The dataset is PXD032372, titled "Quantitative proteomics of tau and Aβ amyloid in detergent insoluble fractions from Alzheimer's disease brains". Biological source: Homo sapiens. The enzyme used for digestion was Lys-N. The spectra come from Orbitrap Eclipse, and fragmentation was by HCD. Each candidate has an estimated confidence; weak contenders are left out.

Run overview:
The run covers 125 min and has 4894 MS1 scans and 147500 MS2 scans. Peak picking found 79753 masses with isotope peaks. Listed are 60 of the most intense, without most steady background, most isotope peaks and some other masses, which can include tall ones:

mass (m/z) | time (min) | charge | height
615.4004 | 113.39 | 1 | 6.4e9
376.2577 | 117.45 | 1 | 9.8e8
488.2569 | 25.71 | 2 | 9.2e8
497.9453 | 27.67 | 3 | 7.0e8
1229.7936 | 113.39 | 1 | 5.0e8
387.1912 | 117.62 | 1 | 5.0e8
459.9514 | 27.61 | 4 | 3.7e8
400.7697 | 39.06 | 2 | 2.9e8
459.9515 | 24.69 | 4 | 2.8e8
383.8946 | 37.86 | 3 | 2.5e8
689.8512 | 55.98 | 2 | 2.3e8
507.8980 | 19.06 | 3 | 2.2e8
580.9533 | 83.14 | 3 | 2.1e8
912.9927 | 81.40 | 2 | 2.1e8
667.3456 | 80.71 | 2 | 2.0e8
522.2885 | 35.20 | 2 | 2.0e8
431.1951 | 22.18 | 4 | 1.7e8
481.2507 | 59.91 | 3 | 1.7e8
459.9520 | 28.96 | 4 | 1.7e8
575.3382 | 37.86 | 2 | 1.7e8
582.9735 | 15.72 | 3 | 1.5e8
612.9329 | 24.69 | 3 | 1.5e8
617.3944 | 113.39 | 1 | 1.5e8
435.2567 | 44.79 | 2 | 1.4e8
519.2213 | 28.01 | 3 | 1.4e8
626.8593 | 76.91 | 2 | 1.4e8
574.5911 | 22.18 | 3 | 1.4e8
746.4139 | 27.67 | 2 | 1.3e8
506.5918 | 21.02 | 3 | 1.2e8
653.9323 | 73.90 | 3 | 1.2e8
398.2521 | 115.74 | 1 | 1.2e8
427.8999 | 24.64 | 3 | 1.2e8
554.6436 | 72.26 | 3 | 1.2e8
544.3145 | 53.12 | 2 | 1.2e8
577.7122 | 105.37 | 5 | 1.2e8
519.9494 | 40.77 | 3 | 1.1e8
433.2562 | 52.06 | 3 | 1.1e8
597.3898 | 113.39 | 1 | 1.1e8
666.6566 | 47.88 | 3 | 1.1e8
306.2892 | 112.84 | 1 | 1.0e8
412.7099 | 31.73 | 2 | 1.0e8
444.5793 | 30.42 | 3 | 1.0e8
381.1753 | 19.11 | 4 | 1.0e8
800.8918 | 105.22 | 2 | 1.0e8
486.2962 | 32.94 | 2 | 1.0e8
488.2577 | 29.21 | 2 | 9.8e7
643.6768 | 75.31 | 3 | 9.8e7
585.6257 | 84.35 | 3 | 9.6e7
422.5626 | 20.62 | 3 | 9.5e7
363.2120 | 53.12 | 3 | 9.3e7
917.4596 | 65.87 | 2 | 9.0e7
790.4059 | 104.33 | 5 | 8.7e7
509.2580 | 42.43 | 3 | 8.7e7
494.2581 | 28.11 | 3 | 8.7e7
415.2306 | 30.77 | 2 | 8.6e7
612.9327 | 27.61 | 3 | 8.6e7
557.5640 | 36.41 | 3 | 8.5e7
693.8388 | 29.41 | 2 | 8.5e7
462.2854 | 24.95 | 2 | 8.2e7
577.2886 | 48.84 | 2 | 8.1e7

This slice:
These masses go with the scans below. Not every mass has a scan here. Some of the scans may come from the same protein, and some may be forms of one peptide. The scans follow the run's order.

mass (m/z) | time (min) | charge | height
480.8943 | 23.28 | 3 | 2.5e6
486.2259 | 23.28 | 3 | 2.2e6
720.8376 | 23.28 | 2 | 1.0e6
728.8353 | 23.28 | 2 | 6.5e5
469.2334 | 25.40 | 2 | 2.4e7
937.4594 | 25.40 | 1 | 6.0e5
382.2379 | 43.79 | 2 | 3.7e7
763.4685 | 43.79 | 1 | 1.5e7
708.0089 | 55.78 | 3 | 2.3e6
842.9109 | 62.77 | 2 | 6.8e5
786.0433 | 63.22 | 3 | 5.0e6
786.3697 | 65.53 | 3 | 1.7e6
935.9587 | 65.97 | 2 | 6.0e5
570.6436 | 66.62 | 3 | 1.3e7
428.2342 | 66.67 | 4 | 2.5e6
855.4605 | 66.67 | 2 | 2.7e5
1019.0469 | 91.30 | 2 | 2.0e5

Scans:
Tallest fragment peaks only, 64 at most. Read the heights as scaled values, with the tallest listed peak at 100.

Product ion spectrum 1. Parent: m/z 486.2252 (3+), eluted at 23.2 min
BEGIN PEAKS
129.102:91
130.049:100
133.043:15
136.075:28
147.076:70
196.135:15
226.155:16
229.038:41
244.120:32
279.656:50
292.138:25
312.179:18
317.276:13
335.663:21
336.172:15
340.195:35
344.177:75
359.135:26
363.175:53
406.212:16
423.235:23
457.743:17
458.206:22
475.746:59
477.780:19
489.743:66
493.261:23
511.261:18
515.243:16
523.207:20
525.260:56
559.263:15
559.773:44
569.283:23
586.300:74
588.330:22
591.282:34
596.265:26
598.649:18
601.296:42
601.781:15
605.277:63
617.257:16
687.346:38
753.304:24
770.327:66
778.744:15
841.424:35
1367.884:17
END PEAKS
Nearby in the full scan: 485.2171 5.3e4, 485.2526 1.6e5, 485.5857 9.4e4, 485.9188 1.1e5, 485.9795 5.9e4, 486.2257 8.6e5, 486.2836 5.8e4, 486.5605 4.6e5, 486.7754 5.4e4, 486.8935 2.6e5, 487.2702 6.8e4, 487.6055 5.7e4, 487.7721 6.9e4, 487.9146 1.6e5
Peptide matches:
1. KPNM[Oxidation]VTPGHAC[Carbamidomethyl]TQ [very strong, 99%]
Source protein: Fructose-bisphosphate aldolase A (ALDOA, P04075)
Explained peaks: y1-NH3 = 130.049, imm(C(cam)) = 133.043, y1 = 147.076, b2 = 226.155, b4++ = 244.120, int. PGH = 292.138, b6-NH3++ = 335.663, b3 = 340.195, b6++ = 344.177, int. PNM[Oxidation] = 359.135, int. PGHA = 363.175, b4-CH4SO = 423.235, int. PNM[Oxidation]V = 458.206, b9++ = 489.743, int. PGHAC[Carbamidomethyl] = 523.207, b10++ = 525.260, b5 = 586.300, b11-H2O++ = 596.265, b11++ = 605.277, b6 = 687.346, y7-NH3 = 753.304, y7 = 770.327, b8 = 841.424

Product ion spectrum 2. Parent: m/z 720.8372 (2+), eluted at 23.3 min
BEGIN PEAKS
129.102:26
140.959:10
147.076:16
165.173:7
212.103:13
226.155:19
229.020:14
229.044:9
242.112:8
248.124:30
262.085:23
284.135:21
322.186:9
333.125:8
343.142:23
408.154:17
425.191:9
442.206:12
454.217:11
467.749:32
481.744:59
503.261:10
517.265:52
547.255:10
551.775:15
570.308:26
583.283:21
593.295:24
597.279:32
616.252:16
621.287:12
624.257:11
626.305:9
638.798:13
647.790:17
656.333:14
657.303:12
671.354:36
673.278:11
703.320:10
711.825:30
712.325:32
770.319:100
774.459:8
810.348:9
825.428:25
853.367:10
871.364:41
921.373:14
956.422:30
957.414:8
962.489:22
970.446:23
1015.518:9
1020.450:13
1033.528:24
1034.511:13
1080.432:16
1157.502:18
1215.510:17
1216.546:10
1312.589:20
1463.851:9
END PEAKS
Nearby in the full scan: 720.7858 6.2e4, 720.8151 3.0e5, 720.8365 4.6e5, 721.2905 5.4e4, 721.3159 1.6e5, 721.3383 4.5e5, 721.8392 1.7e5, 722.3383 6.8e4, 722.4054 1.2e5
Against scan 1, this peptide measures about 15.99 Da lighter. Shared peaks include scan 1's b2, y1 and y7. Moved by the same mass, divided by the ion's charge: that scan's b5 to 570.308, b6 to 671.354, b8 to 825.428, b9++ to 481.744, b10++ to 517.265.
Peptide matches:
1. KPNMVTPGHAC[Carbamidomethyl]TQ [very strong, 99%]
Source protein: Fructose-bisphosphate aldolase A (ALDOA, P04075)
Explained peaks: y1 = 147.076, int. PN = 212.103, b2 = 226.155, y2 = 248.124, int. C[Carbamidomethyl]T = 262.085, b3-H2O = 322.186, int. AC[Carbamidomethyl]T = 333.125, int. PNM = 343.142, y3 = 408.154, b4-NH3 = 454.217, b9++ = 481.744, b10++ = 517.265, b5 = 570.308, b11++ = 597.279, y5 = 616.252, int. PGHAC[Carbamidomethyl]T = 624.257, b12-H2O++ = 638.798, y12-H2O++ = 647.790, b6 = 671.354, y6 = 673.278, precursor-H2O++ = 711.825, precursor-NH3++ = 712.325, y7 = 770.319, b8 = 825.428, y8-H2O = 853.367, y8 = 871.364, b9 = 962.489, y9 = 970.446, b10-H2O = 1015.518, b10 = 1033.528, y11 = 1215.510, y12 = 1312.589

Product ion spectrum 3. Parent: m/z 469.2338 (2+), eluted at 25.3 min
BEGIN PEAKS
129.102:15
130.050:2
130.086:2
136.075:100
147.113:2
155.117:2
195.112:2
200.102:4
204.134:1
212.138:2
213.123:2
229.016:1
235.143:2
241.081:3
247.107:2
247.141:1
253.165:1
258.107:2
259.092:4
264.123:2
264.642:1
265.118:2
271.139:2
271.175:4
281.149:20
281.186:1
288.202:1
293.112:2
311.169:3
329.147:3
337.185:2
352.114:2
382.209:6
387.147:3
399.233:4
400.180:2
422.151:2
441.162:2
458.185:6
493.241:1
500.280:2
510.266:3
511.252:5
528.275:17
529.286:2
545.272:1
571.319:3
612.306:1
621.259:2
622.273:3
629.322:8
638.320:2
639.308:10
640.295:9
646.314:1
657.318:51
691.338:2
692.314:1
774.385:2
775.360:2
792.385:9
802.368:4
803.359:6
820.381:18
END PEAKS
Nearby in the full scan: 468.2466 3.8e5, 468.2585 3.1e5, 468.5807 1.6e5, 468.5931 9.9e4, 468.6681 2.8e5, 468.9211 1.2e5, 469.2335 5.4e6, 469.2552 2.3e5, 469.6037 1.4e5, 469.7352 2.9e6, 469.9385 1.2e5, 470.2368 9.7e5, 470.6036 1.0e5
Peptide matches:
1. KAAQEEYV [very strong, 99%]
Source protein: Fructose-bisphosphate aldolase A (ALDOA, P04075)
Explained peaks: imm(Y) = 136.075, int. AQ = 200.102, int. EE-H2O = 241.081, b3-H2O = 253.165, int. QE = 258.107, int. EE = 259.092, b5++ = 264.642, int. EY-CO = 265.118, int. AAQ = 271.139, b3 = 271.175, y2 = 281.149, int. EY = 293.112, int. AQE = 329.147, b4-NH3 = 382.209, int. QEE = 387.147, b4 = 399.233, int. AAQE = 400.180, int. EEY = 422.151, int. AQEE = 458.185, a5 = 500.280, b5-H2O = 510.266, b5-NH3 = 511.252, b5 = 528.275, a6 = 629.322, b6-H2O = 639.308, b6-NH3 = 640.295, b6 = 657.318, a7 = 792.385, b7-H2O = 802.368, b7-NH3 = 803.359, b7 = 820.381

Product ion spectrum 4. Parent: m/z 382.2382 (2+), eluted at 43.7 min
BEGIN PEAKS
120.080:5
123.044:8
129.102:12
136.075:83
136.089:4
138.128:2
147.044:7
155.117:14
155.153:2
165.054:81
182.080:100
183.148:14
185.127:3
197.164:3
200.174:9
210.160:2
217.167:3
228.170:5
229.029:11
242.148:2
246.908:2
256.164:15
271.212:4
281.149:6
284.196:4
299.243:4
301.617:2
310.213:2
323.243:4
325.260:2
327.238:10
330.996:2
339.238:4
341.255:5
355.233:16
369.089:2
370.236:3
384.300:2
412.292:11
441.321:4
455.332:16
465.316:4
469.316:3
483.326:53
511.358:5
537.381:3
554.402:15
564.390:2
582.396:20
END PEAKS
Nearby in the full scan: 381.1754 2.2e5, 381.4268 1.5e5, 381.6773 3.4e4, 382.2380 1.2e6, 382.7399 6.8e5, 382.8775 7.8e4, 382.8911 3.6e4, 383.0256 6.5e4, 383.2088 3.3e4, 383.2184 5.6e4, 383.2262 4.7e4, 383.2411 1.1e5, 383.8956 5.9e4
Peptide matches:
1. KVLAAVY [very strong, 99%]
Source protein: Fructose-bisphosphate aldolase A (ALDOA, P04075) (or a close relative)
Explained peaks: imm(Y) = 136.075, y1 = 182.080, int. LA = 185.127, a2 = 200.174, b2-H2O = 210.160, b2 = 228.170, int. AAV = 242.148, int. LAA = 256.164, y2 = 281.149, int. VLA = 284.196, b3-H2O = 323.243, b3 = 341.255, int. VLAA = 355.233, b4 = 412.292, a5 = 455.332, b5-H2O = 465.316, b5 = 483.326, a6 = 554.402, b6-H2O = 564.390, b6 = 582.396

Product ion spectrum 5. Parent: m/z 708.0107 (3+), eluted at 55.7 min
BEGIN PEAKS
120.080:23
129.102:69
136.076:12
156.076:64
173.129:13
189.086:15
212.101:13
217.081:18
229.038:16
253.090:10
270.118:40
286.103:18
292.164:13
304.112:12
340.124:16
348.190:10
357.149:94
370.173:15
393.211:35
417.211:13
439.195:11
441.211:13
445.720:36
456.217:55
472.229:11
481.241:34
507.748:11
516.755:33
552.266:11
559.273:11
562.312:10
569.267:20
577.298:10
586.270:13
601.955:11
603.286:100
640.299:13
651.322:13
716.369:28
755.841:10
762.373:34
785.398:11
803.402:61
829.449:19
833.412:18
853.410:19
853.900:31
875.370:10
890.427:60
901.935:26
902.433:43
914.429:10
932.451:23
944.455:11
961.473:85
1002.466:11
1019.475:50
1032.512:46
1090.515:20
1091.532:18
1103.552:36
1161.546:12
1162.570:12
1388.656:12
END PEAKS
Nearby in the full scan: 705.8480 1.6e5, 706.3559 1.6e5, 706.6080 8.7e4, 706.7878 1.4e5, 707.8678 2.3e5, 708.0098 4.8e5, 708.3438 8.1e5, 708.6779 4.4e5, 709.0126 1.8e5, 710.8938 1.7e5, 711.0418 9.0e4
Peptide matches:
1. KYTPSGQAGAAASESLFVSNH [very strong, 99%]
Source protein: Fructose-bisphosphate aldolase A (ALDOA, P04075)
Explained peaks: imm(F) = 120.080, imm(Y) = 136.076, y1 = 156.076, int. SE-CO = 189.086, int. SE = 217.081, y2-NH3 = 253.090, y2 = 270.118, int. SES-H2O = 286.103, b2 = 292.164, int. SES = 304.112, y3-NH3 = 340.124, int. SLF = 348.190, y3 = 357.149, int. PSGQ = 370.173, b3 = 393.211, b8++ = 417.211, y4-NH3 = 439.195, int. PSGQA = 441.211, b9++ = 445.720, y4 = 456.217, b10-H2O++ = 472.229, b10++ = 481.241, b11-H2O++ = 507.748, b11++ = 516.755, b5 = 577.298, y5 = 603.286, y6 = 716.369, b7 = 762.373, y7-H2O = 785.398, y7 = 803.402, b8 = 833.412, b9 = 890.427, y8-H2O = 914.429, y8 = 932.451, b10-NH3 = 944.455, b10 = 961.473, y9 = 1019.475, b11 = 1032.512, y10 = 1090.515, b12 = 1103.552, y11 = 1161.546, b15-H2O = 1388.656

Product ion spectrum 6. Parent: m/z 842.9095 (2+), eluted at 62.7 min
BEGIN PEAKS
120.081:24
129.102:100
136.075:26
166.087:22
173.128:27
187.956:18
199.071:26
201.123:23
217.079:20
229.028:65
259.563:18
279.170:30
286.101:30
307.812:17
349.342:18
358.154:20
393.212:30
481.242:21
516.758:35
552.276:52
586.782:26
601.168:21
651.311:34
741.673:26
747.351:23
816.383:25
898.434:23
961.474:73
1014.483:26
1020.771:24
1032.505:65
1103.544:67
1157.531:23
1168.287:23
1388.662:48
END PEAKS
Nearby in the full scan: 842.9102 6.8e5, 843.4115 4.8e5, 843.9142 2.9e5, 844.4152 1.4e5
Relative to scan 5, the neutral mass is about 437.21 Da lighter. Recurring here: that scan's b3, b10, b10++, b11, b11++ and b12. Shifted by that mass: that scan's y6 to 279.170 (y2 here).
Peptide matches:
1. KYTPSGQAGAAASESLF [strong, 90%]
Source protein: Fructose-bisphosphate aldolase A (ALDOA, P04075)
Explained peaks: imm(F) = 120.081, imm(Y) = 136.075, y1 = 166.087, int. SL-CO = 173.128, int. SE-H2O = 199.071, int. SL = 201.123, int. SE = 217.079, y2 = 279.170, b3 = 393.212, b10++ = 481.242, b11++ = 516.758, b12++ = 552.276, b13-H2O++ = 586.782, b14-H2O++ = 651.311, b8-NH3 = 816.383, b10 = 961.474, b11 = 1032.505, b12 = 1103.544

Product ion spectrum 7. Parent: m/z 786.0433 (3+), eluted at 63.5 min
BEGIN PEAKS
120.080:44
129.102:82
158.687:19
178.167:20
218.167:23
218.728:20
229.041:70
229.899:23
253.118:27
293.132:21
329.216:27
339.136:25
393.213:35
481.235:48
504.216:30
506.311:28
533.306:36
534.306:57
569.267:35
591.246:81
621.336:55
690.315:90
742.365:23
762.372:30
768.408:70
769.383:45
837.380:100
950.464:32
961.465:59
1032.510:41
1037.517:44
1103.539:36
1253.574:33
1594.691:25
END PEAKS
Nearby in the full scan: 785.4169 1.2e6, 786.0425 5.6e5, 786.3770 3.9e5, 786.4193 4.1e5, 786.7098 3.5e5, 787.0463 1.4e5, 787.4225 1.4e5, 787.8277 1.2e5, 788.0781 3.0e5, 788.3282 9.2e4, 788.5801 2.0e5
Against scan 5, this peptide measures about 234.10 Da heavier. Shared peaks include that scan's b3, b7, b10, b10++, b11 and b12. Shifted by that mass: scan 5's y2 to 504.216 (y4 here), y3 to 591.246 (y5 here), y4 to 690.315 (y6 here), y5 to 837.380 (y7 here), y6 to 950.464 (y8 here).
Peptide matches:
1. KYTPSGQAGAAASESLFVSNHAY [very strong, 99%]
Source protein: Fructose-bisphosphate aldolase A (ALDOA, P04075)
Explained peaks: imm(F) = 120.080, y2 = 253.118, int. SNH = 339.136, b3 = 393.213, b10++ = 481.235, y4 = 504.216, y5 = 591.246, y6 = 690.315, b7 = 762.372, y7 = 837.380, y8 = 950.464, b10 = 961.465, b11 = 1032.510, b12 = 1103.539, y11 = 1253.574

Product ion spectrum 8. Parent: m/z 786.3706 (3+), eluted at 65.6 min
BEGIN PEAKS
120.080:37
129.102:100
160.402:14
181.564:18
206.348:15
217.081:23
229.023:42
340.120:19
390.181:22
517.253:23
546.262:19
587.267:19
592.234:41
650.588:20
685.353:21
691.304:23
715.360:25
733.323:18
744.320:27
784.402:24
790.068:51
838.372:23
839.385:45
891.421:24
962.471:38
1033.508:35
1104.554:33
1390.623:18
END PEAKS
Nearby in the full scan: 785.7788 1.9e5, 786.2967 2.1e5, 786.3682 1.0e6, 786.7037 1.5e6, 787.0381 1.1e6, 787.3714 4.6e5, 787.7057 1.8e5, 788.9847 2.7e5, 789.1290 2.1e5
Peptide matches:
1. KYTPSGQ[Deamidated]AGAAASESLFVSNHAY [very weak, 35%]
2. KYTPSGQAGAAASESLFVSN[Deamidated]HAY [very weak, 15%]
Source protein: Fructose-bisphosphate aldolase A (ALDOA, P04075), if the peptide is right
Explained peaks under the best match: imm(F) = 120.080, y3 = 390.181, b11++ = 517.253, b9 = 891.421, b10 = 962.471, b11 = 1033.508, b12 = 1104.554, b15-NH3 = 1390.623

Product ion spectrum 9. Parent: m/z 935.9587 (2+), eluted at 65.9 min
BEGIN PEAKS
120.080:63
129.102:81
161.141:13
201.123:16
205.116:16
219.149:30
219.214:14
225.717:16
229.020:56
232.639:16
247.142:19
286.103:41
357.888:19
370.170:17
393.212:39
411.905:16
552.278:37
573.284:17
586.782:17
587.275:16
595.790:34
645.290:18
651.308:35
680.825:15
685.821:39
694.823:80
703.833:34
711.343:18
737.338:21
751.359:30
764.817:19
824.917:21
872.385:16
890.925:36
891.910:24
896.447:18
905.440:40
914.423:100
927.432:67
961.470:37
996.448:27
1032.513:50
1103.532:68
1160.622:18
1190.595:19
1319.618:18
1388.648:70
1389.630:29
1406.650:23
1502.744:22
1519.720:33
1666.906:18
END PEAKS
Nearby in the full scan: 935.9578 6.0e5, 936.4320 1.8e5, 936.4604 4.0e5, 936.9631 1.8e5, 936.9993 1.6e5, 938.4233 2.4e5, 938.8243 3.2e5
Compared with scan 6, this peptide measures about 186.10 Da heavier. Shared peaks include scan 6's b3, b10, b11, b12 and b12++.
Peptide matches:
1. KYTPSGQAGAAASESLFVS [very strong, 99%]
Source protein: Fructose-bisphosphate aldolase A (ALDOA, P04075)
Explained peaks: imm(F) = 120.080, int. SL = 201.123, y2 = 205.116, int. FV-CO = 219.149, int. FV = 247.142, int. PSGQ = 370.170, b3 = 393.212, b12++ = 552.278, b13-H2O++ = 586.782, b13-NH3++ = 587.275, b13++ = 595.790, b14-H2O++ = 651.308, b15-H2O++ = 694.823, b15++ = 703.833, b16-H2O++ = 751.359, b17-H2O++ = 824.917, precursor-NH3++ = 927.432, b10 = 961.470, b11 = 1032.513, b12 = 1103.532, b13 = 1190.595, b14 = 1319.618, b15-H2O = 1388.648, b15-NH3 = 1389.630, b15 = 1406.650, b16 = 1519.720

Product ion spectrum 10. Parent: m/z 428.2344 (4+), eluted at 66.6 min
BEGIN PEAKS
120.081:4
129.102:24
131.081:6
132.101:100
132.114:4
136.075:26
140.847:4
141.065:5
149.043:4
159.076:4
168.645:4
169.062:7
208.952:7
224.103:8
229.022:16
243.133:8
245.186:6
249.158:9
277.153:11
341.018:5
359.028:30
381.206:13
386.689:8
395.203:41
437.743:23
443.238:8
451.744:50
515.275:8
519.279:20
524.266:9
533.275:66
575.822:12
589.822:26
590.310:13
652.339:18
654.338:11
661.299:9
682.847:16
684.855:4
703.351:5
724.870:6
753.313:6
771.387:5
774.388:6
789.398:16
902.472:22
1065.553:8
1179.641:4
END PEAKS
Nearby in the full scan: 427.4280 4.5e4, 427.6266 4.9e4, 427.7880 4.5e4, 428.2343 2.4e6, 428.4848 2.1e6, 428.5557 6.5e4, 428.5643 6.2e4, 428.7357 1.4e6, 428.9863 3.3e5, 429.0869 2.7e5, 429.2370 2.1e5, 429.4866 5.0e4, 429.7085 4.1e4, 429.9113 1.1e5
Peptide matches:
1. KALSDHHIYLEGTLL [very strong, 99%]
Source protein: Fructose-bisphosphate aldolase A (ALDOA, P04075)
Explained peaks: int. GT-CO = 131.081, y1 = 132.101, imm(Y) = 136.075, int. GT-H2O = 141.065, int. GT = 159.076, int. LE = 243.133, y2 = 245.186, int. IY-CO = 249.158, int. IY = 277.153, b7-NH3++ = 386.689, b7++ = 395.203, b8++ = 451.744, int. IYLE = 519.279, b9-H2O++ = 524.266, b9++ = 533.275, b10++ = 589.822, b6 = 652.339, b11++ = 654.338, b12++ = 682.847, b7-H2O = 771.387, b7 = 789.398, b9 = 1065.553

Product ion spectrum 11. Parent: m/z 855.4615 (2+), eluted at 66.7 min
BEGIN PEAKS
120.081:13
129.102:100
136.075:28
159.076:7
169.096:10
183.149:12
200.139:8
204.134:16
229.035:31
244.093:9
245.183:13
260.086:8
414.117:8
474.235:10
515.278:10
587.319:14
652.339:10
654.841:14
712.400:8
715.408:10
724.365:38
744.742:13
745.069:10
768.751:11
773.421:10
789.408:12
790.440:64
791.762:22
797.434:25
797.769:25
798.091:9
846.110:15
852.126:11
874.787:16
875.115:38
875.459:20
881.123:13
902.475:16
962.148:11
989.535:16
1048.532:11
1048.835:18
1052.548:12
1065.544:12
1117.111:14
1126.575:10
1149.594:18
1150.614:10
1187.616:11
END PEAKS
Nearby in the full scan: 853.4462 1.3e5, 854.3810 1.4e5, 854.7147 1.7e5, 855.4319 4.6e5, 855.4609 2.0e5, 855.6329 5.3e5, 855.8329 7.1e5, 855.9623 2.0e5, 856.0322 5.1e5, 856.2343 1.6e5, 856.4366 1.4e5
Same neutral mass as scan 10, at another charge and at about the same time. Recurring here: scan 10's b6, b7, b9 and y2.
Peptide matches:
1. KALSDHHIYLEGTLL [very strong, 99%]
Source protein: Fructose-bisphosphate aldolase A (ALDOA, P04075)
Explained peaks: imm(Y) = 136.075, b2 = 200.139, y2 = 245.183, b5 = 515.278, b6 = 652.339, b13-H2O++ = 724.365, b7 = 789.408, y7-H2O = 790.440, b8 = 902.475, b9-NH3 = 1048.532, b9 = 1065.544

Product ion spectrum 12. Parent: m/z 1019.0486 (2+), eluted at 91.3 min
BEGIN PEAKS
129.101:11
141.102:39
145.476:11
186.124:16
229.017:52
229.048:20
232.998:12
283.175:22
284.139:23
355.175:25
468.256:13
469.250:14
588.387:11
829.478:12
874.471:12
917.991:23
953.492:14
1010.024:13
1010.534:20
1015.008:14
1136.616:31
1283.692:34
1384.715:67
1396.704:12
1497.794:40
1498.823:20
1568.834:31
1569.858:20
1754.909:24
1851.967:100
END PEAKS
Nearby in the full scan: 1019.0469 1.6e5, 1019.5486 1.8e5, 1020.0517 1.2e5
Peptide matches:
1. [Carbamidomethyl]-KPWALTFSYGRALQASAL [moderate, 80%]
2. K[Carbamidomethyl]PWALTFSYGRALQASAL [very weak, 10%]
Source protein: Fructose-bisphosphate aldolase A (ALDOA, P04075)
Explained peaks under the best match: b1 = 186.124, b2 = 283.175, int. PW = 284.139, int. PWA = 355.175, int. PWAL = 468.256, b3 = 469.250, y8 = 829.478, b15++ = 874.471, b16++ = 917.991, b17++ = 953.492, precursor-H2O++ = 1010.024, precursor-NH3++ = 1010.534, y11 = 1136.616, y12 = 1283.692, y13 = 1384.715, y14 = 1497.794, y15 = 1568.834, y16 = 1754.909, y17 = 1851.967

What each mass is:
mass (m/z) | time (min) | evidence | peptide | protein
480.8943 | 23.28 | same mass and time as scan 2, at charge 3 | KPNMVTPGHAC[Carbamidomethyl]TQ | ALDOA
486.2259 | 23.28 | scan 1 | KPNM[Oxidation]VTPGHAC[Carbamidomethyl]TQ | ALDOA
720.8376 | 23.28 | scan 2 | KPNMVTPGHAC[Carbamidomethyl]TQ | ALDOA
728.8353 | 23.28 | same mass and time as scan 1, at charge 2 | KPNM[Oxidation]VTPGHAC[Carbamidomethyl]TQ | ALDOA
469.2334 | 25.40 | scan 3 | KAAQEEYV | ALDOA
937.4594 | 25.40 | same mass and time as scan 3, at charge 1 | KAAQEEYV | ALDOA
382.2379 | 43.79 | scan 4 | KVLAAVY | ALDOA (or a close relative)
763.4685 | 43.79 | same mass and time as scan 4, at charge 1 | KVLAAVY | ALDOA (or a close relative)
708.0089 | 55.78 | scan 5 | KYTPSGQAGAAASESLFVSNH | ALDOA
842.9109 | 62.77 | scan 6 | KYTPSGQAGAAASESLF | ALDOA
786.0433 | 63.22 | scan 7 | KYTPSGQAGAAASESLFVSNHAY | ALDOA
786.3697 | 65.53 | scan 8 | KYTPSGQ[Deamidated]AGAAASESLFVSNHAY (only a guess) | ALDOA, if the peptide is right
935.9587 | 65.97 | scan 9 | KYTPSGQAGAAASESLFVS | ALDOA
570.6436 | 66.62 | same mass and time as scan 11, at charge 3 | KALSDHHIYLEGTLL | ALDOA
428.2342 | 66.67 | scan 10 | KALSDHHIYLEGTLL | ALDOA
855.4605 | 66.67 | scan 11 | KALSDHHIYLEGTLL | ALDOA
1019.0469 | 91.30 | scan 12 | [Carbamidomethyl]-KPWALTFSYGRALQASAL (site uncertain) | ALDOA

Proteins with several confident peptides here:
- Scans 1, 2, 3, 4, 5, 6, 7, 9, 10, 11 and 12: 9 peptides of Fructose-bisphosphate aldolase A (ALDOA, P04075). These scans cover residues 208-242, 294-311, 322-329 and 342-364 of its 364 residues. 1 of the peptides could also come from a close relative. Scan 8 may belong here too.